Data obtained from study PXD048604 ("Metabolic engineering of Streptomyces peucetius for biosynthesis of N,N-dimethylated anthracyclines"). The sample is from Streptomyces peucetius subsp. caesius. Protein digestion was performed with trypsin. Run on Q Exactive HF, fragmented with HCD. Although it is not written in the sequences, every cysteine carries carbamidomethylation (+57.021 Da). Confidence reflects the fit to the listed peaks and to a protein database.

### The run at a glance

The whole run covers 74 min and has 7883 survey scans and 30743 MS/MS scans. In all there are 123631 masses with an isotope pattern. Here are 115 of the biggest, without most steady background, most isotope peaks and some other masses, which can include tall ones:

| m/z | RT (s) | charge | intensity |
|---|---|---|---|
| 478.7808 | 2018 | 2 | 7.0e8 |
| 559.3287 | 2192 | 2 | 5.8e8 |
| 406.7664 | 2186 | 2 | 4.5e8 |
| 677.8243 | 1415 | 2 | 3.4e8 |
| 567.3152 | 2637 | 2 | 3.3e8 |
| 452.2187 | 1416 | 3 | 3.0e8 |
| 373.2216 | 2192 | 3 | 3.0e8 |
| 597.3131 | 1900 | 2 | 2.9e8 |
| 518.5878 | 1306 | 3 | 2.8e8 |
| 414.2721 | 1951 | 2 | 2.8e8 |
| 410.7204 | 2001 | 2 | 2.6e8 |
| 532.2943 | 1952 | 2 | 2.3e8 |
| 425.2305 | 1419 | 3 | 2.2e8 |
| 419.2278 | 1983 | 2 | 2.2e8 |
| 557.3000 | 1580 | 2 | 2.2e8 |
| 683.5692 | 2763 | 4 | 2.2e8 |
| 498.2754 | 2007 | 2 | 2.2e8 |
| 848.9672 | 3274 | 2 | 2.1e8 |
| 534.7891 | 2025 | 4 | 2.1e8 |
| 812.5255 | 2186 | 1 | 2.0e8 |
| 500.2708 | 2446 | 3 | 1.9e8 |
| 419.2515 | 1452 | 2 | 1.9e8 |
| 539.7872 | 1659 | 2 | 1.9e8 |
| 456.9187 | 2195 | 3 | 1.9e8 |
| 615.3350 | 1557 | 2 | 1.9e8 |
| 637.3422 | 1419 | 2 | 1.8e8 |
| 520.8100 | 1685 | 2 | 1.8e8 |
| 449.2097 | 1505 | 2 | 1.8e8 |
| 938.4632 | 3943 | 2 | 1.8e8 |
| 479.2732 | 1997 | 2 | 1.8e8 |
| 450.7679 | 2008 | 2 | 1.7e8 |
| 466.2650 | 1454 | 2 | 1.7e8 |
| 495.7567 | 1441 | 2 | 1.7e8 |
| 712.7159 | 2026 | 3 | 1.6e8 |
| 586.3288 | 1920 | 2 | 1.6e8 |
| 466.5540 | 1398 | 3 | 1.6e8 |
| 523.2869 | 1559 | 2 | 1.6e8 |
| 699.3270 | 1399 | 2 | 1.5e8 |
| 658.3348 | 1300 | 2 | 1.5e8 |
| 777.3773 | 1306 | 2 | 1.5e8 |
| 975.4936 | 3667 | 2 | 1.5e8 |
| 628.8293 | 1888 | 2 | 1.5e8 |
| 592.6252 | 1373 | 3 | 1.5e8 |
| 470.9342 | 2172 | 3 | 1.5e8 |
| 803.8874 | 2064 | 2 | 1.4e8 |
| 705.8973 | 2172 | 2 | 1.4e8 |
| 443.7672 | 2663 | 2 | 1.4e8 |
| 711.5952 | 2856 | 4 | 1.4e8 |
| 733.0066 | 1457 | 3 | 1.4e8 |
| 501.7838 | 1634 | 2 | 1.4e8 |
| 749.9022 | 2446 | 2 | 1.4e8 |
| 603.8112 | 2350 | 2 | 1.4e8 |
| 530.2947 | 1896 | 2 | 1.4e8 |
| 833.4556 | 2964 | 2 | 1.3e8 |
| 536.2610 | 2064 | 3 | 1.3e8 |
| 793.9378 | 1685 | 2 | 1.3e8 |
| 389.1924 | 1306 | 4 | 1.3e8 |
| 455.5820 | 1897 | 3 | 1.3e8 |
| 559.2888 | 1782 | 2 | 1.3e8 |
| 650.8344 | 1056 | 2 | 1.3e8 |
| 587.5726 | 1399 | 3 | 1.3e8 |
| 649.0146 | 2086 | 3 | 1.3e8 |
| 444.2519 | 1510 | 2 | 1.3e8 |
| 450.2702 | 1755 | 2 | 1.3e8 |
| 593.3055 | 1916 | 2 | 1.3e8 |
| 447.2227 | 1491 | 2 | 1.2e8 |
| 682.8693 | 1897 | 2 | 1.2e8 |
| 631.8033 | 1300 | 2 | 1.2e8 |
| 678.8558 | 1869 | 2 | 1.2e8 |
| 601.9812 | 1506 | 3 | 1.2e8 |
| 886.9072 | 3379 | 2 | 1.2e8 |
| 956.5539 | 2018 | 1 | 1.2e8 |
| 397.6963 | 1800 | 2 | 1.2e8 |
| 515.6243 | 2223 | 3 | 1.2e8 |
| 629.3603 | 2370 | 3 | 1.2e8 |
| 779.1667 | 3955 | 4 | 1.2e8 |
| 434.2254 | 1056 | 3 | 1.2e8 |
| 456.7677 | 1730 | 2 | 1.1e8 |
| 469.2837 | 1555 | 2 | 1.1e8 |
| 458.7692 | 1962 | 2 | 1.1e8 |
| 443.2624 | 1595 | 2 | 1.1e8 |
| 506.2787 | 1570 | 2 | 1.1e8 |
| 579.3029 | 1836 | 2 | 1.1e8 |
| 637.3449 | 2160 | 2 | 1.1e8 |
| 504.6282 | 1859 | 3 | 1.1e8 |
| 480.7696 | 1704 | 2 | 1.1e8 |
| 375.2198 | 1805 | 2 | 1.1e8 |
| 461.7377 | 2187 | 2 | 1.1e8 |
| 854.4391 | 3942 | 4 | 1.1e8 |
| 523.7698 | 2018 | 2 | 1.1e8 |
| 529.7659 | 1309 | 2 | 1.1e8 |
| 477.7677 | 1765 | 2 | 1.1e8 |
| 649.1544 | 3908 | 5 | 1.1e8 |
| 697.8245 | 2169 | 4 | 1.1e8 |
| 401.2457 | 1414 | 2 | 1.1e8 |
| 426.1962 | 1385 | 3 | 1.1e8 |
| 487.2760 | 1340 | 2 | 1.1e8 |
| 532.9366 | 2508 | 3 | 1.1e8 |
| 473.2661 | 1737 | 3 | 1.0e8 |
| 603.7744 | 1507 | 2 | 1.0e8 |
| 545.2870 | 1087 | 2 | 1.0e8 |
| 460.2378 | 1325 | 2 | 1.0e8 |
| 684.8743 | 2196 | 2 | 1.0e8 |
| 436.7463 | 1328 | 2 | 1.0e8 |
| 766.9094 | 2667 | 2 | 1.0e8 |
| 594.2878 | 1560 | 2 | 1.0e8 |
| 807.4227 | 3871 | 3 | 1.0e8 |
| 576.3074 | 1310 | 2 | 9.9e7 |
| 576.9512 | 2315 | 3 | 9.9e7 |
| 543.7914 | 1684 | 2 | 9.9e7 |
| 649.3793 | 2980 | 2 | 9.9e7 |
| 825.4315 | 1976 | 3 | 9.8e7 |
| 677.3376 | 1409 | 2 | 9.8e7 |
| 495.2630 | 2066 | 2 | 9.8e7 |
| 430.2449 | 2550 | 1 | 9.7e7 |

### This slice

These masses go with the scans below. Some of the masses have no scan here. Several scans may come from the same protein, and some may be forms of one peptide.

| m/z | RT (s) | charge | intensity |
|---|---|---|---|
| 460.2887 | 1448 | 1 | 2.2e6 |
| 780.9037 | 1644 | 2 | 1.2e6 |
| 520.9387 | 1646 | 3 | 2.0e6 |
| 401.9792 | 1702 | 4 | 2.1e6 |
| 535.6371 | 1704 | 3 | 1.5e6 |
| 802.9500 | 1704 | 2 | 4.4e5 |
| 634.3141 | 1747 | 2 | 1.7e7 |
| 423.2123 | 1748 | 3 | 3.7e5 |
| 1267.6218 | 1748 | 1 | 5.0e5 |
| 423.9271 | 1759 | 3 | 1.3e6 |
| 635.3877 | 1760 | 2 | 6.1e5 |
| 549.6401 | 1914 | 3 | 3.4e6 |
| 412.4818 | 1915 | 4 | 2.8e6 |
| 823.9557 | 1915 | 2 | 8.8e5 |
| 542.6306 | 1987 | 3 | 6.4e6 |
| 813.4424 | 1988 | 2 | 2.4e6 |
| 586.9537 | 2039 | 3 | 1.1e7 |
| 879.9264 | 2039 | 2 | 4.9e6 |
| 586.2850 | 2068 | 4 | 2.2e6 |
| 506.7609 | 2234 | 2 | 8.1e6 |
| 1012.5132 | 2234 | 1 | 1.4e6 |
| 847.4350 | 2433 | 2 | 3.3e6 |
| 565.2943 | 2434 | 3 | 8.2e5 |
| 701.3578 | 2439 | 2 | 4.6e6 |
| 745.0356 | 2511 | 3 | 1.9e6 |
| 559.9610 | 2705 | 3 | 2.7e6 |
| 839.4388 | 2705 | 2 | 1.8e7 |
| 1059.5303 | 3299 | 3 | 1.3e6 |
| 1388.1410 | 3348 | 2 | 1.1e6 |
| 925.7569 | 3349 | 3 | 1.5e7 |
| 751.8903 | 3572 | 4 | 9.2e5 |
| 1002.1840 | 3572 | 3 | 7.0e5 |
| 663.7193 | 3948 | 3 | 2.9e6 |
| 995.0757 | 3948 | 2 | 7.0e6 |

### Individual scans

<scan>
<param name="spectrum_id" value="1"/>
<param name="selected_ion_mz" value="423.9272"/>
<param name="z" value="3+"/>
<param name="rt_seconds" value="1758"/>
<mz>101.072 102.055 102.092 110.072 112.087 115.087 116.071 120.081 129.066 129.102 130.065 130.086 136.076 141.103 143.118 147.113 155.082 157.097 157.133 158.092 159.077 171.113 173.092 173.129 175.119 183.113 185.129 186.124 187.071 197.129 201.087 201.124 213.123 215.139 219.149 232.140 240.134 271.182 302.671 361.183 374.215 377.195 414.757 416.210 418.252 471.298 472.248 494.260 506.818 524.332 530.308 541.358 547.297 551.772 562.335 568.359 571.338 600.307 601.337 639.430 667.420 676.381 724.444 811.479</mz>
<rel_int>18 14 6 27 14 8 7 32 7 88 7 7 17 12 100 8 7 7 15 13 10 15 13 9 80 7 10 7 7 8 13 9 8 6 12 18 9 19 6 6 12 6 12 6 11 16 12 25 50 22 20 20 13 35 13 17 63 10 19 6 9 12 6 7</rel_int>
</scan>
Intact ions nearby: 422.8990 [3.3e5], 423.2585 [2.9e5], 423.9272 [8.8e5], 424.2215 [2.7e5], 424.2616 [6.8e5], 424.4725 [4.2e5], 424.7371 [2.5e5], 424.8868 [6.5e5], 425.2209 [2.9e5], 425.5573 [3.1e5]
Suggested sequence: KEALSSIPLRR (confident)
Peak labels:
m/z 102.055: E immonium
m/z 112.087: R-NH3 immonium
m/z 158.092: y1-NH3
m/z 175.119: y1
m/z 213.123: b4-NH3^2
m/z 240.134: b2-H2O
m/z 271.182: y4^2
m/z 414.757: y7^2
m/z 418.252: precursor-NH3^3
m/z 471.298: y8^2
m/z 506.818: y9^2
m/z 524.332: y4-NH3
m/z 541.358: y4
m/z 562.335: y10-H2O^2
m/z 571.338: y10^2
m/z 724.444: y6-NH3
m/z 811.479: y7-NH3

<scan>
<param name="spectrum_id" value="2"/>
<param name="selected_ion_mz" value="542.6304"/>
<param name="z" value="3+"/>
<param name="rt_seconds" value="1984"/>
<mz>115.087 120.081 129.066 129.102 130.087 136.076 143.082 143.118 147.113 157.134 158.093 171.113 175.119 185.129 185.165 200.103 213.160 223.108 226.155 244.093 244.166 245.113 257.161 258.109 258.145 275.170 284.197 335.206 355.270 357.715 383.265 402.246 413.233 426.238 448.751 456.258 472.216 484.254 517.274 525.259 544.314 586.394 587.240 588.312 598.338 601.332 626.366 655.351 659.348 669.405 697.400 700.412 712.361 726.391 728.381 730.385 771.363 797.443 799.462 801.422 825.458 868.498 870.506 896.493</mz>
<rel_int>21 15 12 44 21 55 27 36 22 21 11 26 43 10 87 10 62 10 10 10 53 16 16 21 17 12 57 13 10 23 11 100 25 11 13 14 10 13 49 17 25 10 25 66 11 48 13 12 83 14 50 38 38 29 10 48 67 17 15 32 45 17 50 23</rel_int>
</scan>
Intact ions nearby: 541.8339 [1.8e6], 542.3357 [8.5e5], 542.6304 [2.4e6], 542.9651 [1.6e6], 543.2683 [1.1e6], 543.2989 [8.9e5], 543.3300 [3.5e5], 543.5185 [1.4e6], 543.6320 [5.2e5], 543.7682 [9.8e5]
Suggested sequence: VALRDAAQAAAADGAVR (confident)
Peak labels:
m/z 115.087: internal-AA-CO
m/z 129.066: internal-GA
m/z 143.082: internal-AA
m/z 143.118: a2
m/z 157.134: internal-AL-CO
m/z 158.093: y1-NH3
m/z 171.113: b2
m/z 175.119: y1
m/z 185.129: internal-AL
m/z 200.103: internal-AQ
m/z 244.093: internal-ADG
m/z 257.161: y2-NH3
m/z 258.109: internal-DAA
m/z 284.197: b3
m/z 402.246: y4
m/z 413.233: b8^2
m/z 448.751: b9^2
m/z 456.258: internal-ALRD
m/z 517.274: y5
m/z 588.312: y6
m/z 626.366: b6
m/z 659.348: y7
m/z 669.405: a7
m/z 697.400: b7
m/z 726.391: b16^2
m/z 728.381: y15^2
m/z 730.385: y8
m/z 801.422: y9
m/z 825.458: b8
m/z 868.498: a9
m/z 896.493: b9

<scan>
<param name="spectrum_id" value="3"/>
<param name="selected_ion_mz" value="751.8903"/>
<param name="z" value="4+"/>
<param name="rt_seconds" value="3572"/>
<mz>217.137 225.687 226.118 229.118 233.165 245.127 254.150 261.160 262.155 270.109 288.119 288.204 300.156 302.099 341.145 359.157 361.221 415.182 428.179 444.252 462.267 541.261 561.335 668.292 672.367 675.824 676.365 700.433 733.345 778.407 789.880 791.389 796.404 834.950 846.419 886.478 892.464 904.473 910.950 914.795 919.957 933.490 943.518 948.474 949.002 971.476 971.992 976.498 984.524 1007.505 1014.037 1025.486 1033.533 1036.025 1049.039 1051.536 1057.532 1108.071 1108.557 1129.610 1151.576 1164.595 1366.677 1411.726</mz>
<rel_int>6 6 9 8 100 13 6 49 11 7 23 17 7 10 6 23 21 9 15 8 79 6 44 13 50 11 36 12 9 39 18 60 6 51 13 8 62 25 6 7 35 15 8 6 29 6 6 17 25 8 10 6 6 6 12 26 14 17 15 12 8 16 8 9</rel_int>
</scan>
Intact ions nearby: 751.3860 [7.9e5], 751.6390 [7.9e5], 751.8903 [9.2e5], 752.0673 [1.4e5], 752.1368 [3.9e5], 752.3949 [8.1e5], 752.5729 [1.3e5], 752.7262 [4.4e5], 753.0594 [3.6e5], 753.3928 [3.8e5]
Suggested sequence: FLLDGELTTAGRHPQSDIFLDDVTVSR at M+2 (confident)
Peak labels:
m/z 226.118: internal-PQ
m/z 229.118: internal-LD
m/z 233.165: a2
m/z 245.127: y2-NH3
m/z 261.160: b2
m/z 262.155: y2
m/z 300.156: internal-GEL
m/z 302.099: internal-DGE
m/z 361.221: y3
m/z 415.182: internal-LDGE
m/z 428.179: internal-PQSD
m/z 444.252: y4-H2O
m/z 462.267: y4
m/z 541.261: internal-PQSDI
m/z 561.335: y5
m/z 676.365: y6
m/z 791.389: y7
m/z 796.404: y14^2
m/z 886.478: y8-H2O
m/z 904.473: y8
m/z 910.950: b17-H2O^2
m/z 914.795: y25^3
m/z 919.957: b17^2
m/z 971.476: y17^2
m/z 976.498: b18^2
m/z 1033.533: y9-H2O
m/z 1049.039: y19-NH3^2
m/z 1051.536: y9
m/z 1057.532: y19^2
m/z 1108.071: y20^2
m/z 1164.595: y21^2
m/z 1366.677: y12
m/z 1411.726: b13

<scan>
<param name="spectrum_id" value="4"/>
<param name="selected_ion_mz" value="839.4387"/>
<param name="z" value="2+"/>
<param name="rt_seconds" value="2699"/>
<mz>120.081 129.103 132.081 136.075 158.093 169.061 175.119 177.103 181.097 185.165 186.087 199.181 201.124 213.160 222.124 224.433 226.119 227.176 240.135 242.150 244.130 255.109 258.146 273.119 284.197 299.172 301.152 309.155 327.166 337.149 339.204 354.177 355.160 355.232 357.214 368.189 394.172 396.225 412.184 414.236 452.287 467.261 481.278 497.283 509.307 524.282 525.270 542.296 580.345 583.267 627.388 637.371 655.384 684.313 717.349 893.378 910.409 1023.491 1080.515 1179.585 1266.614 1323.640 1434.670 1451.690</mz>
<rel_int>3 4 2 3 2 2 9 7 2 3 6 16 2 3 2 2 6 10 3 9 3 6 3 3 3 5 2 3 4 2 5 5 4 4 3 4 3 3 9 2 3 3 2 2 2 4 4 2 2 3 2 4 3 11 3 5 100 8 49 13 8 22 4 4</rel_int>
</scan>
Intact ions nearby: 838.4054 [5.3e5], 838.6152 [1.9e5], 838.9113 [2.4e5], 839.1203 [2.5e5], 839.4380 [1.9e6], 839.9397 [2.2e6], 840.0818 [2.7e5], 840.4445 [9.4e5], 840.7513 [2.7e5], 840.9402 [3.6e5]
Suggested sequence: ILQGSVGIPETGGMYR (confident)
Peak labels:
m/z 136.075: Y immonium
m/z 158.093: y1-NH3
m/z 175.119: y1
m/z 186.087: internal-QG
m/z 199.181: a2
m/z 226.119: internal-GSV-H2O
m/z 227.176: b2
m/z 242.150: internal-LQ
m/z 244.130: internal-GSV
m/z 255.109: internal-QGS-H2O
m/z 273.119: internal-QGS
m/z 299.172: internal-LQG
m/z 301.152: internal-GSVG
m/z 355.232: b3
m/z 357.214: internal-SVGI
m/z 481.278: b5-H2O
m/z 580.345: b6-H2O
m/z 583.267: y5
m/z 637.371: b7-H2O
m/z 655.384: b7
m/z 684.313: y6
m/z 717.349: y14-H2O^2
m/z 893.378: y8-NH3
m/z 910.409: y8
m/z 1023.491: y9
m/z 1080.515: y10
m/z 1179.585: y11
m/z 1266.614: y12
m/z 1323.640: y13
m/z 1434.670: y14-NH3
m/z 1451.690: y14

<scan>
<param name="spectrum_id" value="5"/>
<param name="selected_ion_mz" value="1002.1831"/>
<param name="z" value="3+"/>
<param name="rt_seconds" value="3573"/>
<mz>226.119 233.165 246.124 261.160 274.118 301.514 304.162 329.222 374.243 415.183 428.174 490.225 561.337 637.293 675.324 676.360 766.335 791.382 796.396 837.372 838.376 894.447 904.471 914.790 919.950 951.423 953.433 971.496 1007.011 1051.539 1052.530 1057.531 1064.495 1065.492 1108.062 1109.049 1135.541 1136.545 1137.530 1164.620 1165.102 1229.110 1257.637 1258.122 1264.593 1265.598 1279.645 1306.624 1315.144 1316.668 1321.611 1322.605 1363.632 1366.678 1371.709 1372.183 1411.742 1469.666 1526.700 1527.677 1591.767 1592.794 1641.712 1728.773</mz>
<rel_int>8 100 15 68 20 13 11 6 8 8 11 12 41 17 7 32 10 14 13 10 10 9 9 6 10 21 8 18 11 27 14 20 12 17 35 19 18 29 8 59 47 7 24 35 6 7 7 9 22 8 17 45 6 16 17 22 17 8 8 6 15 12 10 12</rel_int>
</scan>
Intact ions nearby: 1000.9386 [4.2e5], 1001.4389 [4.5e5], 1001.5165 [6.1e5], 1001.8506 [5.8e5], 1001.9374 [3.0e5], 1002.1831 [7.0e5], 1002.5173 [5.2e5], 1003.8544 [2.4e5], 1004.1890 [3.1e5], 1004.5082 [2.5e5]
Suggested sequence: FLLDGELTTAGRHPQSDIFLDDVTVSR at M+2 (confident)
Peak labels:
m/z 226.119: internal-PQ
m/z 233.165: a2
m/z 261.160: b2
m/z 374.243: b3
m/z 415.183: internal-LDGE
m/z 428.174: internal-PQSD
m/z 561.337: y5
m/z 675.324: b6
m/z 676.360: y6
m/z 791.382: y7
m/z 796.396: y14^2
m/z 904.471: y8
m/z 914.790: y25^3
m/z 919.950: b17^2
m/z 971.496: y17^2
m/z 1007.011: y18^2
m/z 1051.539: y9
m/z 1057.531: y19^2
m/z 1108.062: y20^2
m/z 1164.620: y10
m/z 1229.110: y22^2
m/z 1257.637: y23^2
m/z 1279.645: y11
m/z 1306.624: y24-NH3^2
m/z 1315.144: y24^2
m/z 1366.678: y12
m/z 1371.709: y25^2
m/z 1411.742: b13
m/z 1591.767: y14

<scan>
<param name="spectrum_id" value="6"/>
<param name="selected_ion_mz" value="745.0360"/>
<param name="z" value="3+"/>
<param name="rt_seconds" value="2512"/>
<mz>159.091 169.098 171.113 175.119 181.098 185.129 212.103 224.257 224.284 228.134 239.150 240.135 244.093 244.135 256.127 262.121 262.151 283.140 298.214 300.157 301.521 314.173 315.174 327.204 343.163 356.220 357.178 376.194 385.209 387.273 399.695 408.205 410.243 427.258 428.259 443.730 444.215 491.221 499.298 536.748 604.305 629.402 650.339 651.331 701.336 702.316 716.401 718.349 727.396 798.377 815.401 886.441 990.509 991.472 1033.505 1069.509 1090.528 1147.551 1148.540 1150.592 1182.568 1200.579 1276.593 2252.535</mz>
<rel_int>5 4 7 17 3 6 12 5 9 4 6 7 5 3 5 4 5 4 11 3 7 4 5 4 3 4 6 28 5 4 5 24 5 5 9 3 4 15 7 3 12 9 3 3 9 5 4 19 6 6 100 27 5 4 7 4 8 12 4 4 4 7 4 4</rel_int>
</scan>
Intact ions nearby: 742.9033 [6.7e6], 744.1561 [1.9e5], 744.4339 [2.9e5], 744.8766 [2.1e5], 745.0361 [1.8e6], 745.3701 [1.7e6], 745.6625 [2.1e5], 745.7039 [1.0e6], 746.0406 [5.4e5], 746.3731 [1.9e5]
Suggested sequence: QKGLSTGLGDEGGFAPNLDSNR (confident)
Peak labels:
m/z 169.098: internal-AP
m/z 171.113: internal-GL
m/z 175.119: y1
m/z 212.103: internal-PN
m/z 228.134: internal-NL
m/z 239.150: b2-H2O
m/z 240.135: b2-NH3
m/z 244.093: internal-EGG
m/z 262.121: internal-GGF
m/z 283.140: internal-APN
m/z 343.163: internal-NLD
m/z 376.194: y3
m/z 399.695: y7-NH3^2
m/z 408.205: y7^2
m/z 410.243: b4-NH3
m/z 491.221: y4
m/z 604.305: y5
m/z 701.336: b15-NH3^2
m/z 718.349: y6
m/z 798.377: y7-NH3
m/z 815.401: y7
m/z 886.441: y8
m/z 1033.505: y9
m/z 1069.509: b11-NH3
m/z 1090.528: y10
m/z 1147.551: y11
m/z 1182.568: b13-H2O
m/z 1200.579: b13
m/z 1276.593: y12

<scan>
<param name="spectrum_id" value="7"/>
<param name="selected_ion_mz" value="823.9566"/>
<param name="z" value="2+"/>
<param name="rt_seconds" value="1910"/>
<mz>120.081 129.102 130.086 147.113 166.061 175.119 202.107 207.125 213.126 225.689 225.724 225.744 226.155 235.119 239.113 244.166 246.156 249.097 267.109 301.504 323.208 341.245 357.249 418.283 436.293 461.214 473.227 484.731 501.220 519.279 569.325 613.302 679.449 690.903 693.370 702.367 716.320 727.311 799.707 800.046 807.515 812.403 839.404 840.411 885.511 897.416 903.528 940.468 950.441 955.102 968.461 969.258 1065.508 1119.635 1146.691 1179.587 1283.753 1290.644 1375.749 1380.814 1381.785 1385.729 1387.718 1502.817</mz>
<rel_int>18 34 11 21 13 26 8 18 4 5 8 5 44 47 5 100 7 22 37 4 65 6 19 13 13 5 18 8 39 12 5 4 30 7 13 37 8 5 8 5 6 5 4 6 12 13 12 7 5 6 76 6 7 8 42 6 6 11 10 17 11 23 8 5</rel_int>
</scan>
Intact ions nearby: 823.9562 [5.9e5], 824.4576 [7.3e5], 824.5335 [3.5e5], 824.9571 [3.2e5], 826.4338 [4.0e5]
Suggested sequence: [Acetyl]-SHPHPELGAPPKLPK (confident)
Peak labels:
m/z 129.102: y1-H2O
m/z 130.086: y1-NH3
m/z 147.113: y1
m/z 207.125: internal-HP-CO
m/z 226.155: y2-H2O
m/z 235.119: internal-HP
m/z 239.113: a2
m/z 244.166: y2
m/z 249.097: b2-H2O
m/z 267.109: b2
m/z 323.208: internal-PPK
m/z 357.249: y3
m/z 436.293: internal-PPKL
m/z 461.214: internal-PHPE
m/z 473.227: a4
m/z 484.731: b9^2
m/z 501.220: b4
m/z 679.449: y6
m/z 690.903: y13^2
m/z 693.370: b13-H2O^2
m/z 702.367: b13^2
m/z 727.311: b6
m/z 807.515: y8
m/z 812.403: a7
m/z 840.411: b7
m/z 897.416: b8
m/z 940.468: a9
m/z 950.441: b9-H2O
m/z 968.461: b9
m/z 1065.508: b10
m/z 1146.691: y11
m/z 1283.753: y12
m/z 1290.644: b12
m/z 1380.814: y13
m/z 1385.729: b13-H2O

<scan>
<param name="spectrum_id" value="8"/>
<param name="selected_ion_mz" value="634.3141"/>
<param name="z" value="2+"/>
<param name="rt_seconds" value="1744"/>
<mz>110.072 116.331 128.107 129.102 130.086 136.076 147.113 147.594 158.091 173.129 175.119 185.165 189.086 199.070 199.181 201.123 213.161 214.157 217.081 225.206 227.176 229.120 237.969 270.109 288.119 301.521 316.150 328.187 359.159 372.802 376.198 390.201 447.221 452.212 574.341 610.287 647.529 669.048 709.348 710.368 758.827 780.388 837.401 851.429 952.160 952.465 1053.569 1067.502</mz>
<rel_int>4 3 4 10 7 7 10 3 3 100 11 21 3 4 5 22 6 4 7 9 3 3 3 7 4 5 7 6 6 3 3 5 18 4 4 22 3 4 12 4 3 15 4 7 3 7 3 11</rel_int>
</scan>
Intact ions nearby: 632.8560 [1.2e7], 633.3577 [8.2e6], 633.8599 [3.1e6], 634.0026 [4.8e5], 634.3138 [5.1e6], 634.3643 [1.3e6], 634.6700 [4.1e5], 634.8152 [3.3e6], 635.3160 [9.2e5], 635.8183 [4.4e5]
Suggested sequence: SIDTAAVYGNEK (confident)
Peak labels:
m/z 129.102: y1-H2O
m/z 130.086: y1-NH3
m/z 136.076: Y immonium
m/z 147.113: y1
m/z 173.129: a2
m/z 189.086: internal-DT-CO
m/z 199.070: internal-DT-H2O
m/z 201.123: b2
m/z 217.081: internal-DT
m/z 229.120: internal-ID
m/z 270.109: internal-DTA-H2O
m/z 288.119: internal-DTA
m/z 316.150: b3
m/z 359.159: internal-DTAA
m/z 390.201: y3
m/z 447.221: y4
m/z 610.287: y5
m/z 709.348: y6
m/z 780.388: y7
m/z 851.429: y8
m/z 952.465: y9
m/z 1067.502: y10

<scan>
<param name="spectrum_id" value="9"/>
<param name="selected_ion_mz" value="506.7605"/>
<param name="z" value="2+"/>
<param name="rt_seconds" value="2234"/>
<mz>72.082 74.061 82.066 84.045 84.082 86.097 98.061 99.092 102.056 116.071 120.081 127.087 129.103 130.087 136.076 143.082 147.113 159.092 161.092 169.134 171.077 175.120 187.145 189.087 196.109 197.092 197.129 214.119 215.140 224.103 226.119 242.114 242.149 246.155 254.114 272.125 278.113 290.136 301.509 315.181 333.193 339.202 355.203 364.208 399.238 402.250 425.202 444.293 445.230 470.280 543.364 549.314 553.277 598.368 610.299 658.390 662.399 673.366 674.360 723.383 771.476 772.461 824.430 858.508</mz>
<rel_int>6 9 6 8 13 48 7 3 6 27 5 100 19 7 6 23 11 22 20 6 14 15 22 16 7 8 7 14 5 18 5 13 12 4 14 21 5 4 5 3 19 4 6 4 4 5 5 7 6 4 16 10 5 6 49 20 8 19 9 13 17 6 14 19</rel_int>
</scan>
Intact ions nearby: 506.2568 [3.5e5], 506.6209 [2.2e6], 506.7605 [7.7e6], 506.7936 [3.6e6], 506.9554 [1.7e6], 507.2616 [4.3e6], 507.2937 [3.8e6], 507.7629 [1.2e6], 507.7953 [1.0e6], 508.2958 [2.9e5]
Suggested sequence: STTIGGYWK (confident)
Peak labels:
m/z 74.061: T immonium
m/z 84.082: K-NH3 immonium
m/z 86.097: L/I immonium
m/z 129.103: y1-H2O
m/z 130.087: y1-NH3
m/z 136.076: Y immonium
m/z 147.113: y1
m/z 159.092: W immonium
m/z 161.092: a2
m/z 171.077: b2-H2O
m/z 189.087: b2
m/z 272.125: b3-H2O
m/z 278.113: internal-GGY
m/z 290.136: b3
m/z 315.181: y2-H2O
m/z 333.193: y2
m/z 553.277: y4
m/z 610.299: y5
m/z 723.383: y6
m/z 824.430: y7
Likely interfering peptide: LREAKEELFNLR [z=3] - y1 175.120, b3 399.238, y4 549.314, b5 598.368, y5 662.399

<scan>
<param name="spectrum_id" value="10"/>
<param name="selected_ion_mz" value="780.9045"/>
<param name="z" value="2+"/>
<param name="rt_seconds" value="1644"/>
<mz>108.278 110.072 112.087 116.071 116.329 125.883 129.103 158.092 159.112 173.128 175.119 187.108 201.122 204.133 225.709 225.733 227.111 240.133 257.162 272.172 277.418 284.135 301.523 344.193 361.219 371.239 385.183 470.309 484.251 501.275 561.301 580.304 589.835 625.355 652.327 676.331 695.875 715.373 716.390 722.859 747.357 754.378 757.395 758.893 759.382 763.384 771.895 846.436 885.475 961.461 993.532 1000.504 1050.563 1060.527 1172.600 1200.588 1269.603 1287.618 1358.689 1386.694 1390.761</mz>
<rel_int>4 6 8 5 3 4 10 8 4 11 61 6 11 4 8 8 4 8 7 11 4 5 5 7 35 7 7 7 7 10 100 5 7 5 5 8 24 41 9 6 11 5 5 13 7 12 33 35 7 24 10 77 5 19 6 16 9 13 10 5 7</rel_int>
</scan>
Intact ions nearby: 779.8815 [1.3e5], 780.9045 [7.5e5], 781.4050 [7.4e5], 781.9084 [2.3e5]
Suggested sequence: VTGSRVDVADAESVR (confident)
Peak labels:
m/z 112.087: R-NH3 immonium
m/z 158.092: y1-NH3
m/z 159.112: internal-SV-CO
m/z 173.128: a2
m/z 175.119: y1
m/z 187.108: internal-SV
m/z 201.122: b2
m/z 240.133: b3-H2O
m/z 257.162: y2-NH3
m/z 344.193: y3-NH3
m/z 361.219: y3
m/z 484.251: b5-NH3
m/z 501.275: b5
m/z 561.301: y5
m/z 652.327: y12^2
m/z 676.331: y6
m/z 715.373: b7
m/z 722.859: y14-NH3^2
m/z 747.357: y7
m/z 771.895: precursor-H2O^2
m/z 846.436: y8
m/z 885.475: b9
m/z 961.461: y9
m/z 1000.504: b10
m/z 1060.527: y10
m/z 1200.588: b12
m/z 1269.603: b13-H2O
m/z 1287.618: b13
m/z 1358.689: a14
m/z 1386.694: b14

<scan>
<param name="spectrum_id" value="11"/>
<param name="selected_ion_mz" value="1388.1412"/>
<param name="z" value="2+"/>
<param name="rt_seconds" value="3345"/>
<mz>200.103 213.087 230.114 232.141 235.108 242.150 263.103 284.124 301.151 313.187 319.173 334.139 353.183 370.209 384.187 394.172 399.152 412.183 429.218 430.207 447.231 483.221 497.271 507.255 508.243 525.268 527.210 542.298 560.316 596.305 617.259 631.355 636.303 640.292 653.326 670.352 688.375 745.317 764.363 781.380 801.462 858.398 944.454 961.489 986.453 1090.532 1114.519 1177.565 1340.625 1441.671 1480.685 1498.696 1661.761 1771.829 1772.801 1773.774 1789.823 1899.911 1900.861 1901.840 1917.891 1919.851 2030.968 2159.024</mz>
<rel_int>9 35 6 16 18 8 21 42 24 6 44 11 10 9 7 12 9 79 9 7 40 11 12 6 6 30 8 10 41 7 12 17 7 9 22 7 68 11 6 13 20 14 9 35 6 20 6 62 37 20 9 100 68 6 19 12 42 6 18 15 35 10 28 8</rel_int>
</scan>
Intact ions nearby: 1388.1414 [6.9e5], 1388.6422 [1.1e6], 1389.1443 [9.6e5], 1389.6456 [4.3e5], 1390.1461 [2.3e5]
Suggested sequence: DFAPDAQLQQYGTYSECLGALQSGR (confident)
Peak labels:
m/z 200.103: internal-AQ
m/z 213.087: internal-PD
m/z 232.141: y2
m/z 235.108: a2
m/z 242.150: internal-QL
m/z 263.103: b2
m/z 284.124: internal-APD
m/z 313.187: internal-AQL
m/z 319.173: y3
m/z 334.139: b3
m/z 370.209: internal-QLQ
m/z 412.183: internal-PDAQ
m/z 429.218: y4-H2O
m/z 430.207: y4-NH3
m/z 447.231: y4
m/z 525.268: internal-PDAQL
m/z 560.316: y5
m/z 617.259: b6
m/z 631.355: y6
m/z 653.326: internal-PDAQLQ
m/z 688.375: y7
m/z 745.317: b7
m/z 801.462: y8
m/z 858.398: b8
m/z 944.454: y9-NH3
m/z 961.489: y9
m/z 986.453: b9
m/z 1090.532: y10
m/z 1114.519: b10
m/z 1177.565: y11
m/z 1340.625: y12
m/z 1441.671: y13
m/z 1480.685: y14-H2O
m/z 1498.696: y14
m/z 1661.761: y15
m/z 1772.801: y16-NH3
m/z 1789.823: y16
m/z 1900.861: y17-NH3
m/z 1917.891: y17
m/z 2030.968: y18
m/z 2159.024: y19

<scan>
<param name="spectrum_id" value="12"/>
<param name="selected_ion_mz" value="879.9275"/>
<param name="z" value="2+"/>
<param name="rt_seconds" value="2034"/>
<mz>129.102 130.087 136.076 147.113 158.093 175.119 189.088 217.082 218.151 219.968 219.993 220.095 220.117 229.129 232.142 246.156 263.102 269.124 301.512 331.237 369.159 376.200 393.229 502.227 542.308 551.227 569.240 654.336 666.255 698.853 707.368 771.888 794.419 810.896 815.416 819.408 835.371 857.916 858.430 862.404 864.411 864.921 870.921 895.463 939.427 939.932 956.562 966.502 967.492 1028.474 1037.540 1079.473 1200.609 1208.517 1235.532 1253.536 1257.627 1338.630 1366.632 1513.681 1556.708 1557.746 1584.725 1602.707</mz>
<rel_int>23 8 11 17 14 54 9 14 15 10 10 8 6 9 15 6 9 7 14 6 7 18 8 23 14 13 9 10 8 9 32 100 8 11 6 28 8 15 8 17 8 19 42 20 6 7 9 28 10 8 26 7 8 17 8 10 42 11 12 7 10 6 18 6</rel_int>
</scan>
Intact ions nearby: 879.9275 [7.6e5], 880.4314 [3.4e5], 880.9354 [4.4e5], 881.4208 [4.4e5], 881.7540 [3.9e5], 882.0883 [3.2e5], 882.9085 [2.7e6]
Suggested sequence: SEERGYAATGSGSIFAR (confident)
Peak labels:
m/z 136.076: Y immonium
m/z 158.093: y1-NH3
m/z 175.119: y1
m/z 189.088: a2
m/z 217.082: b2
m/z 229.129: y2-NH3
m/z 246.156: y2
m/z 376.200: y3-NH3
m/z 393.229: y3
m/z 502.227: b4
m/z 698.853: y14-NH3^2
m/z 707.368: y14^2
m/z 771.888: y15^2
m/z 794.419: y8
m/z 870.921: precursor-H2O^2
m/z 895.463: y9
m/z 966.502: y10
m/z 1037.540: y11
m/z 1200.609: y12
m/z 1235.532: b13-H2O
m/z 1253.536: b13
m/z 1257.627: y13
m/z 1338.630: a14
m/z 1366.632: b14
m/z 1513.681: b15
m/z 1584.725: b16

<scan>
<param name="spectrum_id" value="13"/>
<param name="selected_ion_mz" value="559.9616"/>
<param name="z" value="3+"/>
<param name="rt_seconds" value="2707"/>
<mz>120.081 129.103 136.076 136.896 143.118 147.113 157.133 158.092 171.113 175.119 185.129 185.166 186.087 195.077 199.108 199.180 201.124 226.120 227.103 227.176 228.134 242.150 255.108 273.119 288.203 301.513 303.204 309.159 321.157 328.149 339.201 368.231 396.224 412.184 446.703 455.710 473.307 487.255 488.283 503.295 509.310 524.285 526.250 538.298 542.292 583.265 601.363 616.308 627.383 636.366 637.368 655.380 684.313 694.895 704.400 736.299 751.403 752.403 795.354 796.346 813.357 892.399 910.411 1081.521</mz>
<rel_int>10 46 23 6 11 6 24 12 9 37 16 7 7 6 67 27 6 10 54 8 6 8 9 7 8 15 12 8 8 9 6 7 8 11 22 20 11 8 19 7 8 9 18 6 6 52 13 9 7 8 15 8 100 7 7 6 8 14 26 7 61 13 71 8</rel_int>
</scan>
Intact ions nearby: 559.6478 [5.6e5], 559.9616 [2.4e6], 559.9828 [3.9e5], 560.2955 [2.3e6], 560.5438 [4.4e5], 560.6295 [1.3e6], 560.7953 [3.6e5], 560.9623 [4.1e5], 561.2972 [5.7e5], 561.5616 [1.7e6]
Same neutral mass as scan 4, at another charge and at about the same time. Recurring here: that scan's b2, b7, y1, y5, y6 and y8.
Suggested sequence: ILQGSVGIPETGGMYR (confident)
Peak labels:
m/z 136.076: Y immonium
m/z 143.118: internal-GI-CO
m/z 158.092: y1-NH3
m/z 171.113: internal-GI
m/z 175.119: y1
m/z 186.087: internal-QG
m/z 199.108: internal-PE-CO
m/z 199.180: a2
m/z 227.103: internal-PE
m/z 227.176: b2
m/z 242.150: internal-LQ
m/z 255.108: internal-QGS-H2O
m/z 273.119: internal-QGS
m/z 321.157: y2-NH3
m/z 328.149: internal-PET
m/z 446.703: y8-H2O^2
m/z 455.710: y8^2
m/z 526.250: y4
m/z 583.265: y5
m/z 627.383: a7
m/z 637.368: b7-H2O
m/z 655.380: b7
m/z 684.313: y6
m/z 795.354: y7-H2O
m/z 813.357: y7
m/z 892.399: y8-H2O
m/z 910.411: y8

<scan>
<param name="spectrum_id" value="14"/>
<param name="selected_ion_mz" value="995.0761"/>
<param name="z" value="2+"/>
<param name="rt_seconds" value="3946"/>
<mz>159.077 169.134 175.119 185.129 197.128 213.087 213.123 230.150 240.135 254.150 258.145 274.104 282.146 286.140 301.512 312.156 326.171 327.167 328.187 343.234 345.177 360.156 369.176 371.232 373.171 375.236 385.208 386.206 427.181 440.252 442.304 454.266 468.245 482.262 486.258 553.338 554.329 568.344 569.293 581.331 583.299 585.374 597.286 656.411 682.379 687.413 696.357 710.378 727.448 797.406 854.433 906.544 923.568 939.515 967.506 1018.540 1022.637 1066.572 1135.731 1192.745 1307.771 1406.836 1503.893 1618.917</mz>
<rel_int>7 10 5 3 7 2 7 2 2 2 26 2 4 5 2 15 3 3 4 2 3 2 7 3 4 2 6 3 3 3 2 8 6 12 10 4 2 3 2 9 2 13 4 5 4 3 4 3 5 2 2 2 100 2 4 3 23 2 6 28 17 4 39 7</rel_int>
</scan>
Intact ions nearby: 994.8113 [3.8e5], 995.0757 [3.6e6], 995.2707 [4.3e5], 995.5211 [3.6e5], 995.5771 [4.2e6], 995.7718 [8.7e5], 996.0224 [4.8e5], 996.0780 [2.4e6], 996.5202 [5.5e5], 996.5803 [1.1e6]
Suggested sequence: TGVLDPVDGLVPVAAPLSIR (confident)
Peak labels:
m/z 159.077: b2
m/z 169.134: internal-PV-CO
m/z 175.119: y1
m/z 197.128: internal-PV
m/z 213.087: internal-DP
m/z 230.150: a3
m/z 240.135: b3-H2O
m/z 258.145: b3
m/z 286.140: internal-DGL
m/z 312.156: internal-DPV
m/z 326.171: internal-LDP
m/z 328.187: internal-VLD
m/z 343.234: a4
m/z 369.176: internal-PVDG
m/z 371.232: b4
m/z 375.236: y3
m/z 385.208: internal-GVLD
m/z 427.181: internal-DPVD
m/z 468.245: b5-H2O
m/z 482.262: internal-PVDGL
m/z 486.258: b5
m/z 568.344: y5-NH3
m/z 581.331: internal-PVDGLV
m/z 585.374: y5
m/z 656.411: y6
m/z 682.379: b7
m/z 727.448: y7
m/z 797.406: b8
m/z 854.433: b9
m/z 906.544: y9-NH3
m/z 923.568: y9
m/z 939.515: a10
m/z 967.506: b10
m/z 1022.637: y10
m/z 1066.572: b11
m/z 1135.731: y11
m/z 1192.745: y12
m/z 1307.771: y13
m/z 1406.836: y14
m/z 1503.893: y15
m/z 1618.917: y16

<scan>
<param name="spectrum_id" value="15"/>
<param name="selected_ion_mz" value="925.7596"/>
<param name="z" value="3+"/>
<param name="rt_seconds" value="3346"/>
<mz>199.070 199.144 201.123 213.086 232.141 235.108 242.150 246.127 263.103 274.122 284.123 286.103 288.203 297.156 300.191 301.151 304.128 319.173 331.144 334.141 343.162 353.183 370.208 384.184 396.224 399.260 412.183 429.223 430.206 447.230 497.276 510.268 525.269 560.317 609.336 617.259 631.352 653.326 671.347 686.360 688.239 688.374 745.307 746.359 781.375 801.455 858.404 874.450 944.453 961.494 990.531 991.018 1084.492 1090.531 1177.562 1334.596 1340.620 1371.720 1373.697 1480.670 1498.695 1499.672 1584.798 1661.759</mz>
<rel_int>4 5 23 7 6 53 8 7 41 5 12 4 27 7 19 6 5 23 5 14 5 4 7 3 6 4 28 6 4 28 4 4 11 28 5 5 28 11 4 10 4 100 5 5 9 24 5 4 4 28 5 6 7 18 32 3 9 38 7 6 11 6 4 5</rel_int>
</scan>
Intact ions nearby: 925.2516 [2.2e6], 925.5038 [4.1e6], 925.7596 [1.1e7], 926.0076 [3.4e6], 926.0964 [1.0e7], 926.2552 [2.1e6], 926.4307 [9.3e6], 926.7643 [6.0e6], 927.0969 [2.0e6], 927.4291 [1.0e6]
Same neutral mass as scan 11, in a different charge state and at about the same time. Recurring here: that scan's y7, y8, y9, y10, y11, y12, y14 and y15.
Suggested sequence: DFAPDAQLQQYGTYSECLGALQSGR (confident)
Peak labels:
m/z 213.086: internal-PD
m/z 232.141: y2
m/z 235.108: a2
m/z 242.150: internal-QL
m/z 246.127: internal-CL-CO
m/z 263.103: b2
m/z 274.122: internal-CL
m/z 284.123: internal-APD
m/z 319.173: y3
m/z 331.144: internal-CLG
m/z 334.141: b3
m/z 370.208: internal-QLQ
m/z 412.183: internal-PDAQ
m/z 429.223: y4-H2O
m/z 430.206: y4-NH3
m/z 447.230: y4
m/z 525.269: internal-PDAQL
m/z 560.317: y5
m/z 617.259: b6
m/z 631.352: y6
m/z 653.326: internal-PDAQLQ
m/z 671.347: y7-NH3
m/z 688.374: y7
m/z 745.307: b7
m/z 801.455: y8
m/z 858.404: b8
m/z 944.453: y9-NH3
m/z 961.494: y9
m/z 1090.531: y10
m/z 1177.562: y11
m/z 1334.596: b12
m/z 1340.620: y12
m/z 1480.670: y14-H2O
m/z 1498.695: y14
m/z 1661.759: y15

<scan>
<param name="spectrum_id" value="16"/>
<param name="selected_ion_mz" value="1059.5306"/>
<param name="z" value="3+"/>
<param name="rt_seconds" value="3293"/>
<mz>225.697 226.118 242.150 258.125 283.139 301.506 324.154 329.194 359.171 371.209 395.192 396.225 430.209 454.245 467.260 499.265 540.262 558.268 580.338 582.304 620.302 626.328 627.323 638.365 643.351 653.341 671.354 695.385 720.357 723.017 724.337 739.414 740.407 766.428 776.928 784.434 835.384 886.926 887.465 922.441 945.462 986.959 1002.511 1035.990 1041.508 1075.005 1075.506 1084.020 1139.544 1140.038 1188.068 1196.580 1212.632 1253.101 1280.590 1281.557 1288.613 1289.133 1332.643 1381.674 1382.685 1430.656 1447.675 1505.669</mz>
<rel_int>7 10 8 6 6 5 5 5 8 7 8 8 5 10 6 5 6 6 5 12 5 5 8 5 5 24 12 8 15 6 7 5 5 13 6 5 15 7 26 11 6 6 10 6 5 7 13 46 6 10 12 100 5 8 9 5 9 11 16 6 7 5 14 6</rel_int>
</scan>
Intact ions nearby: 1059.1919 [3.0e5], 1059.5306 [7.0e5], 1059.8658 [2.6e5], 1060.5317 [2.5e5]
Suggested sequence: LGAATWALPQPPEAPLDDAASTDARQEVER at M+1 (probable)
Peak labels:
m/z 226.118: internal-PQ
m/z 242.150: b3
m/z 258.125: y4-NH3^2
m/z 324.154: internal-PPE
m/z 359.171: internal-ATW
m/z 371.209: internal-WAL
m/z 395.192: internal-PPEA
m/z 396.225: b5-H2O
m/z 430.209: internal-AATW
m/z 582.304: b6-H2O
m/z 620.302: internal-PQPPEA
m/z 643.351: a7
m/z 653.341: b7-H2O
m/z 671.354: b7
m/z 724.337: y13^2
m/z 766.428: b8-H2O
m/z 784.434: b8
m/z 886.926: y16^2
m/z 887.465: y7
m/z 922.441: y17^2
m/z 986.959: y18^2
m/z 1002.511: y8
m/z 1075.005: y20-H2O^2
m/z 1075.506: y20-NH3^2
m/z 1084.020: y20^2
m/z 1139.544: y21-NH3^2
m/z 1140.038: y21-NH3^2 isotope
m/z 1188.068: y22-NH3^2
m/z 1196.580: y22^2
m/z 1253.101: y23^2
m/z 1288.613: y24^2
m/z 1332.643: y12
m/z 1381.674: y25^2
m/z 1430.656: y13-NH3
m/z 1447.675: y13

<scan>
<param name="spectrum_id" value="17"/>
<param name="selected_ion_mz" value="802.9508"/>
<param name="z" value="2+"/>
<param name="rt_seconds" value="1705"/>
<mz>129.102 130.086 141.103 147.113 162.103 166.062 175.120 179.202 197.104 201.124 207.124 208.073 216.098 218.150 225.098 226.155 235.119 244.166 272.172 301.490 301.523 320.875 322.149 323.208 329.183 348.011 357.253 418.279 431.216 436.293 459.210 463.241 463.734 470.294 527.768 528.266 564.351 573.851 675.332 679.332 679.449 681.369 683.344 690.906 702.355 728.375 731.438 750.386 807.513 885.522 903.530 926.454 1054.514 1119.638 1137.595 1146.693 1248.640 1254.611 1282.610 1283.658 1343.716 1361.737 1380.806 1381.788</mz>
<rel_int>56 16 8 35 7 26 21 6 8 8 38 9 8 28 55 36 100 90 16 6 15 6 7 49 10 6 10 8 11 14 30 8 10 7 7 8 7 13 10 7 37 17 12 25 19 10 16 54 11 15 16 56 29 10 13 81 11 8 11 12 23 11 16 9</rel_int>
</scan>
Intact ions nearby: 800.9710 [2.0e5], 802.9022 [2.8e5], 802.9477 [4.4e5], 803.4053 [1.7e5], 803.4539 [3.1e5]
Compared with scan 7, this peptide measures about 42.01 Da lighter. The peaks in common include that scan's y1, y2, y3, y6, y8, y11, y13 and y13^2. Shifted by that mass, divided by the ion's charge: scan 7's b2 to 225.098, b4 to 459.210, b9 to 926.454, b9^2 to 463.734, b12 to 1248.640.
Suggested sequence: SHPHPELGAPPKLPK (confident)
Peak labels:
m/z 129.102: y1-H2O
m/z 130.086: y1-NH3
m/z 147.113: y1
m/z 197.104: a2
m/z 207.124: internal-HP-CO
m/z 225.098: b2
m/z 226.155: y2-H2O
m/z 235.119: internal-HP
m/z 244.166: y2
m/z 322.149: b3
m/z 323.208: internal-PPK
m/z 357.253: y3
m/z 431.216: a4
m/z 436.293: internal-PPKL
m/z 459.210: b4
m/z 463.734: b9^2
m/z 573.851: y11^2
m/z 679.449: y6
m/z 681.369: b13^2
m/z 690.906: y13^2
m/z 807.513: y8
m/z 926.454: b9
m/z 1146.693: y11
m/z 1248.640: b12
m/z 1343.716: b13-H2O
m/z 1361.737: b13
m/z 1380.806: y13

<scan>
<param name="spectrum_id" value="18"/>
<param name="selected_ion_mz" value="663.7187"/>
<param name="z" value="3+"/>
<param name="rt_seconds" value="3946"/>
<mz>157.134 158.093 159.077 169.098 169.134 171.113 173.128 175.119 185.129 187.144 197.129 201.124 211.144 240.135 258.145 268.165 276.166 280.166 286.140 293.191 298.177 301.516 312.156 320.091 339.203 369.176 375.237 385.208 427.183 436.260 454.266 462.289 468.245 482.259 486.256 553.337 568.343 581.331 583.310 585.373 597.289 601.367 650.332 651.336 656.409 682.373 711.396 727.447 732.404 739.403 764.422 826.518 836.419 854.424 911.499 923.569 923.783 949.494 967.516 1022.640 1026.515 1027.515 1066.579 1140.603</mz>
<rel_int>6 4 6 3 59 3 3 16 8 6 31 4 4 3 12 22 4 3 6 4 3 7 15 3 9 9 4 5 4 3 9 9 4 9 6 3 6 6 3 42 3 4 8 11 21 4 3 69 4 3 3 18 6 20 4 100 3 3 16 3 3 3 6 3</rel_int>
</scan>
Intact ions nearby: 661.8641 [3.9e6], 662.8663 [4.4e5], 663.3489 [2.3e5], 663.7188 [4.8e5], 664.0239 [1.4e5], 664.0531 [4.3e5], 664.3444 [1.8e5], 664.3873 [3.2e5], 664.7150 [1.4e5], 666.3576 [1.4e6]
The same neutral mass as scan 14, at another charge and at about the same time. The peaks in common include scan 14's b11, y1, y3, y5, y6, y7, y9 and y10.
Suggested sequence: TGVLDPVDGLVPVAAPLSIR (confident)
Peak labels:
m/z 158.093: y1-NH3
m/z 159.077: b2
m/z 169.098: internal-AP
m/z 169.134: internal-PV-CO
m/z 171.113: internal-GL
m/z 173.128: internal-LS-CO
m/z 175.119: y1
m/z 197.129: internal-PV
m/z 201.124: internal-LS
m/z 211.144: internal-PL
m/z 240.135: b3-H2O
m/z 258.145: b3
m/z 268.165: internal-PVA
m/z 280.166: internal-PLS-H2O
m/z 286.140: internal-DGL
m/z 293.191: y5^2
m/z 298.177: internal-PLS
m/z 312.156: internal-DPV
m/z 339.203: internal-PVAA
m/z 369.176: internal-PVDG
m/z 375.237: y3
m/z 385.208: internal-GVLD
m/z 427.183: internal-DPVD
m/z 436.260: internal-PVAAP
m/z 462.289: y9^2
m/z 468.245: b5-H2O
m/z 482.259: internal-PVDGL
m/z 486.256: b5
m/z 568.343: y5-NH3
m/z 581.331: internal-PVDGLV
m/z 583.310: b6
m/z 585.373: y5
m/z 656.409: y6
m/z 682.373: b7
m/z 727.447: y7
m/z 826.518: y8
m/z 836.419: b9-H2O
m/z 854.424: b9
m/z 923.569: y9
m/z 949.494: b10-H2O
m/z 967.516: b10
m/z 1022.640: y10
m/z 1066.579: b11

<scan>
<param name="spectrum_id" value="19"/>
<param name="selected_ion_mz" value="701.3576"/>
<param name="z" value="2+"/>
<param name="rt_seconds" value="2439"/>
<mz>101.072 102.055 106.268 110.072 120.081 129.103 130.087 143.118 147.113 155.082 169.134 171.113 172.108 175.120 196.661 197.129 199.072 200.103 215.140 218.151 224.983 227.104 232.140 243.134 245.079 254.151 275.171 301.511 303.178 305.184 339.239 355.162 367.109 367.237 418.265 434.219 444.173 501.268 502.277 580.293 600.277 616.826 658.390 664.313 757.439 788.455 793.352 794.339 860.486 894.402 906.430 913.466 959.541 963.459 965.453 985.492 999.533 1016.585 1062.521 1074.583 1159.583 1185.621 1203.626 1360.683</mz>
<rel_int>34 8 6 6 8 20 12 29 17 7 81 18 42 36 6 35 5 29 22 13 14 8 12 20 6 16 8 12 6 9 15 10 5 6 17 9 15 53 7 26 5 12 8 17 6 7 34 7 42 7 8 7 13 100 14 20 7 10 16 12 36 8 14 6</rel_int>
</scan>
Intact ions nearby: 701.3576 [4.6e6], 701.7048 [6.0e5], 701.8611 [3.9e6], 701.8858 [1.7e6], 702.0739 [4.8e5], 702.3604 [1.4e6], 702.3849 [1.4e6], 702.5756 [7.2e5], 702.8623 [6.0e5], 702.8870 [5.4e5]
Suggested sequence: IEPVGLETEMQR (confident)
Peak labels:
m/z 101.072: Q immonium
m/z 102.055: E immonium
m/z 175.120: y1
m/z 215.140: a2
m/z 243.134: b2
m/z 254.151: internal-PVG
m/z 303.178: y2
m/z 367.237: internal-PVGL
m/z 434.219: y3
m/z 580.293: y10^2
m/z 664.313: y5
m/z 793.352: y6
m/z 906.430: y7
m/z 963.459: y8
m/z 1062.521: y9
m/z 1159.583: y10

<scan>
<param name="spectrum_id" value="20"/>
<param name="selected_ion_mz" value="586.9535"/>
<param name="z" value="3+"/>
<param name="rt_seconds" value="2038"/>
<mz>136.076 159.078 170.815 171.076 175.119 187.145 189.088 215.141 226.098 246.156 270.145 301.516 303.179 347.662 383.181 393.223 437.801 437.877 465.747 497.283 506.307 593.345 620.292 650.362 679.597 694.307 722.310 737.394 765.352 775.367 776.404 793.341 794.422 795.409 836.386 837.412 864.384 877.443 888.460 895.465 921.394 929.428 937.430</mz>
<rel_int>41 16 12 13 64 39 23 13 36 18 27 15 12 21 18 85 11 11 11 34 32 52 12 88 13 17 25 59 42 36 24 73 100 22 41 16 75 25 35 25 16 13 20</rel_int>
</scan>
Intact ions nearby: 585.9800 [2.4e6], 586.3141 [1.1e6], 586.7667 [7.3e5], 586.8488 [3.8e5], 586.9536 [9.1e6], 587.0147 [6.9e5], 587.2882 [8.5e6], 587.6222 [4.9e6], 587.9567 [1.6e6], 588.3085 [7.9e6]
The same neutral mass as scan 12, at another charge and at about the same time. Shared peaks include that scan's y1, y2, y3, y8 and y9.
Suggested sequence: SEERGYAATGSGSIFAR (confident)
Peak labels:
m/z 136.076: Y immonium
m/z 159.078: internal-TG
m/z 175.119: y1
m/z 189.088: a2
m/z 246.156: y2
m/z 393.223: y3
m/z 506.307: y4
m/z 593.345: y5
m/z 650.362: y6
m/z 722.310: b6
m/z 737.394: y7
m/z 765.352: a7
m/z 776.404: y8-H2O
m/z 793.341: b7
m/z 794.422: y8
m/z 836.386: a8
m/z 864.384: b8
m/z 877.443: y9-H2O
m/z 895.465: y9

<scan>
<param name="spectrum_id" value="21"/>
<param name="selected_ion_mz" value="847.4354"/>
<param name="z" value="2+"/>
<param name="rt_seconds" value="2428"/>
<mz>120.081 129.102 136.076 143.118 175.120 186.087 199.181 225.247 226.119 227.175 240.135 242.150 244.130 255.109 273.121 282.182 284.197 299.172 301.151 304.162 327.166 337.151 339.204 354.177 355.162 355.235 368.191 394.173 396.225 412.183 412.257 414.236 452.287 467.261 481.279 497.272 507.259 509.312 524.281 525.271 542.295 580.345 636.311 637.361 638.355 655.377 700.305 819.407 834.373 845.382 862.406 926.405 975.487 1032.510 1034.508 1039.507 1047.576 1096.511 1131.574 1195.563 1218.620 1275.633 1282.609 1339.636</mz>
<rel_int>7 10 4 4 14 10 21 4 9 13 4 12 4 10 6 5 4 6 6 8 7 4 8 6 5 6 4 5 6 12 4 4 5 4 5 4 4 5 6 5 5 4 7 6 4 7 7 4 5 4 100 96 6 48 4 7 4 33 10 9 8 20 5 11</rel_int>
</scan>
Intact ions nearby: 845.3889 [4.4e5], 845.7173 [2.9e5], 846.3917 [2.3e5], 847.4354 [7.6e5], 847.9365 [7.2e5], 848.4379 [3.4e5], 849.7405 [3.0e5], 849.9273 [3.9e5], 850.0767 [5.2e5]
Against scan 13, the neutral mass is about 15.99 Da heavier. The peaks in common include that scan's b2, b7 and y1. Moved by the same mass: scan 13's y6 to 700.305, y8 to 926.405.
Suggested sequence: ILQGSVGIPETGGM[Oxidation]YR (confident)
Peak labels:
m/z 136.076: Y immonium
m/z 175.120: y1
m/z 199.181: a2
m/z 226.119: internal-GSV-H2O
m/z 227.175: b2
m/z 244.130: internal-GSV
m/z 255.109: internal-QGS-H2O
m/z 273.121: internal-QGS
m/z 299.172: internal-LQG
m/z 301.151: internal-GSVG
m/z 355.235: b3
m/z 412.257: b4
m/z 481.279: b5-H2O
m/z 580.345: b6-H2O
m/z 636.311: y6-CH4SO
m/z 637.361: b7-H2O
m/z 638.355: b7-NH3
m/z 655.377: b7
m/z 700.305: y6
m/z 862.406: y8-CH4SO
m/z 926.405: y8
m/z 975.487: y9-CH4SO
m/z 1032.510: y10-CH4SO
m/z 1096.511: y10
m/z 1131.574: y11-CH4SO
m/z 1218.620: y12-CH4SO
m/z 1275.633: y13-CH4SO
m/z 1282.609: y12
m/z 1339.636: y13

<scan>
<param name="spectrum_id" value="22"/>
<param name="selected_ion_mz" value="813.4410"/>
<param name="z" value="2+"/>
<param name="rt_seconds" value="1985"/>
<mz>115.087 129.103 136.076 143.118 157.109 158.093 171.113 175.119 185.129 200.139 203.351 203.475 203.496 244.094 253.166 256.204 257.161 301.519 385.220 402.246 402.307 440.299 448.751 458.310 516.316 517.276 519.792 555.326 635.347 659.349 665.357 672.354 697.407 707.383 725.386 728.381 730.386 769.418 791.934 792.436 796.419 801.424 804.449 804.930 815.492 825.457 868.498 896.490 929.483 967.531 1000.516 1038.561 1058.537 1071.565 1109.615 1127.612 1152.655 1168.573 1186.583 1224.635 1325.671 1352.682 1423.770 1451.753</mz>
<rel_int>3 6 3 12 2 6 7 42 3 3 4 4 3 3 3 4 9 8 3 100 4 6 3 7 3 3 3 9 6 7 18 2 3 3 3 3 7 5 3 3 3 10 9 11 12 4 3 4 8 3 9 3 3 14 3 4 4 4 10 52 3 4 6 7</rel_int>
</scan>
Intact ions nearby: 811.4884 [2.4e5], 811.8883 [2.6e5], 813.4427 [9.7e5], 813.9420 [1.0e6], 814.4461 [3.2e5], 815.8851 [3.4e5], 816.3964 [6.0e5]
Same neutral mass as scan 2, at another charge and at about the same time. Shared peaks include that scan's b9^2, y1, y4, y5, y7, y8, y9 and y15^2.
Suggested sequence: VALRDAAQAAAADGAVR (confident)
Peak labels:
m/z 143.118: a2
m/z 157.109: y1-H2O
m/z 158.093: y1-NH3
m/z 171.113: b2
m/z 175.119: y1
m/z 185.129: internal-AL
m/z 244.094: internal-ADG
m/z 256.204: a3
m/z 257.161: y2-NH3
m/z 385.220: y4-NH3
m/z 402.246: y4
m/z 440.299: b4
m/z 448.751: b9^2
m/z 517.276: y5
m/z 519.792: b11^2
m/z 555.326: b5
m/z 659.349: y7
m/z 697.407: b7
m/z 728.381: y15^2
m/z 730.386: y8
m/z 801.424: y9
m/z 804.449: precursor-H2O^2
m/z 804.930: precursor-NH3^2
m/z 825.457: b8
m/z 868.498: a9
m/z 896.490: b9
m/z 929.483: y10
m/z 967.531: b10
m/z 1000.516: y11
m/z 1038.561: b11
m/z 1071.565: y12
m/z 1109.615: b12
m/z 1168.573: y13-H2O
m/z 1186.583: y13
m/z 1224.635: b13
m/z 1325.671: y14-NH3
m/z 1352.682: b15
m/z 1423.770: a16
m/z 1451.753: b16

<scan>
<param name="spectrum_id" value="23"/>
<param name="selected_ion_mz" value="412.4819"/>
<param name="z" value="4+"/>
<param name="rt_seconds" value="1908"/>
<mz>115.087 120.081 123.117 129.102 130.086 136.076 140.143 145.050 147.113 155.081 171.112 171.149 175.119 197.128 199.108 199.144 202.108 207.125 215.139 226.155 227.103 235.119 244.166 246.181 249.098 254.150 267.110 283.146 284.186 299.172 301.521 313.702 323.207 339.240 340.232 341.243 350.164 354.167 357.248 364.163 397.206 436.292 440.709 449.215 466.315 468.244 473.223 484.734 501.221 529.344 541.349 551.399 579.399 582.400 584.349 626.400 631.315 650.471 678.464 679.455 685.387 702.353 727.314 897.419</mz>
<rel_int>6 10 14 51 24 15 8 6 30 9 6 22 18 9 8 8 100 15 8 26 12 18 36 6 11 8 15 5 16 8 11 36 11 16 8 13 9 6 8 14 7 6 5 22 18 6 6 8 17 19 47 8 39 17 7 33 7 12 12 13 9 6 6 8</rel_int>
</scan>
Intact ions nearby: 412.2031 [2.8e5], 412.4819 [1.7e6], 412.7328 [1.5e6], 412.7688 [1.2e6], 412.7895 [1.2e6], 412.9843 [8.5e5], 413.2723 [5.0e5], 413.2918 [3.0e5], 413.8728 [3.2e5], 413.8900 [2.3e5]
Same neutral mass as scan 7, at another charge and at about the same time. Shared peaks include scan 7's b4, b6, b8, b9^2, y1, y2, y3 and y6.
Suggested sequence: [Acetyl]-SHPHPELGAPPKLPK (confident)
Peak labels:
m/z 129.102: y1-H2O
m/z 130.086: y1-NH3
m/z 147.113: y1
m/z 226.155: y2-H2O
m/z 244.166: y2
m/z 249.098: b2-H2O
m/z 267.110: b2
m/z 323.207: internal-PPK
m/z 339.240: y3-H2O
m/z 340.232: y6^2
m/z 357.248: y3
m/z 364.163: b3
m/z 397.206: internal-PELG
m/z 436.292: internal-PPKL
m/z 449.215: b8^2
m/z 468.244: internal-PELGA
m/z 473.223: a4
m/z 484.734: b9^2
m/z 501.221: b4
m/z 582.400: y5
m/z 679.455: y6
m/z 727.314: b6
m/z 897.419: b8

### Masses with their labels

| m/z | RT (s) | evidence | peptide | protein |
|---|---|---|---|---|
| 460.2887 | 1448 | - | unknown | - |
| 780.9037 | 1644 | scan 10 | VTGSRVDVADAESVR | fabG |
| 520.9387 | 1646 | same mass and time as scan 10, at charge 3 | VTGSRVDVADAESVR | fabG |
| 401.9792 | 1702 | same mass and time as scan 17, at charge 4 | SHPHPELGAPPKLPK | - |
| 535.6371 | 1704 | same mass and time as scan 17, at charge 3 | SHPHPELGAPPKLPK | - |
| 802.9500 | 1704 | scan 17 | SHPHPELGAPPKLPK | - |
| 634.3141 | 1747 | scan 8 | SIDTAAVYGNEK | - |
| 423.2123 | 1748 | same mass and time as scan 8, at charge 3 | SIDTAAVYGNEK | - |
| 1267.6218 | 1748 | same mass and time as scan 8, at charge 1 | SIDTAAVYGNEK | - |
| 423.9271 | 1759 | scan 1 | KEALSSIPLRR | fabG |
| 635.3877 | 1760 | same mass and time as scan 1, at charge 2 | KEALSSIPLRR | fabG |
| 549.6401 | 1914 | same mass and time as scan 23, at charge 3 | [Acetyl]-SHPHPELGAPPKLPK | - |
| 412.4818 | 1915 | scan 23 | [Acetyl]-SHPHPELGAPPKLPK | - |
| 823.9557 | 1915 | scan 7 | [Acetyl]-SHPHPELGAPPKLPK | - |
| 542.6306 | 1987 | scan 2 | VALRDAAQAAAADGAVR | - |
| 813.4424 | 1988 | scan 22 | VALRDAAQAAAADGAVR | - |
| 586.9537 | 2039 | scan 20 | SEERGYAATGSGSIFAR | - |
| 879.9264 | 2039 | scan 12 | SEERGYAATGSGSIFAR | - |
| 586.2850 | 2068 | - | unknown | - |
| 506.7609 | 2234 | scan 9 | STTIGGYWK | - |
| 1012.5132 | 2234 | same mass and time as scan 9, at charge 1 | STTIGGYWK | - |
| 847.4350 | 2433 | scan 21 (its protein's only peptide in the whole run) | ILQGSVGIPETGGM[Oxidation]YR | Uncharacterized protein (A0ABY6IBS1) (rests on one peptide) |
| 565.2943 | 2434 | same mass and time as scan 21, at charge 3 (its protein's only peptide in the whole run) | ILQGSVGIPETGGM[Oxidation]YR | Uncharacterized protein (A0ABY6IBS1) (rests on one peptide) |
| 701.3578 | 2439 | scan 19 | IEPVGLETEMQR | - |
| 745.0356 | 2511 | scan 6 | QKGLSTGLGDEGGFAPNLDSNR | - |
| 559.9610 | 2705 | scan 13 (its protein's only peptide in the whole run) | ILQGSVGIPETGGMYR | Uncharacterized protein (A0ABY6IBS1) (rests on one peptide) |
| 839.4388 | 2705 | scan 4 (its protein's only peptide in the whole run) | ILQGSVGIPETGGMYR | Uncharacterized protein (A0ABY6IBS1) (rests on one peptide) |
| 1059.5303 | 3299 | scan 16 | LGAATWALPQPPEAPLDDAASTDARQEVER at M+1 | - |
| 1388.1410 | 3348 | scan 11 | DFAPDAQLQQYGTYSECLGALQSGR | - |
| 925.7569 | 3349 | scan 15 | DFAPDAQLQQYGTYSECLGALQSGR | - |
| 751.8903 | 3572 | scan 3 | FLLDGELTTAGRHPQSDIFLDDVTVSR at M+2 | - |
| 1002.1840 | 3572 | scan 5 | FLLDGELTTAGRHPQSDIFLDDVTVSR at M+2 | - |
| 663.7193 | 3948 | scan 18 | TGVLDPVDGLVPVAAPLSIR | - |
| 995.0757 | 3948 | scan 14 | TGVLDPVDGLVPVAAPLSIR | - |

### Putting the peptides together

- Scans 1 and 10: 2 peptides of 3-oxoacyl-[acyl-carrier-protein] reductase (fabG, A0ABY6ICU8). These scans cover residues 58-72 and 203-213 of its 248 residues.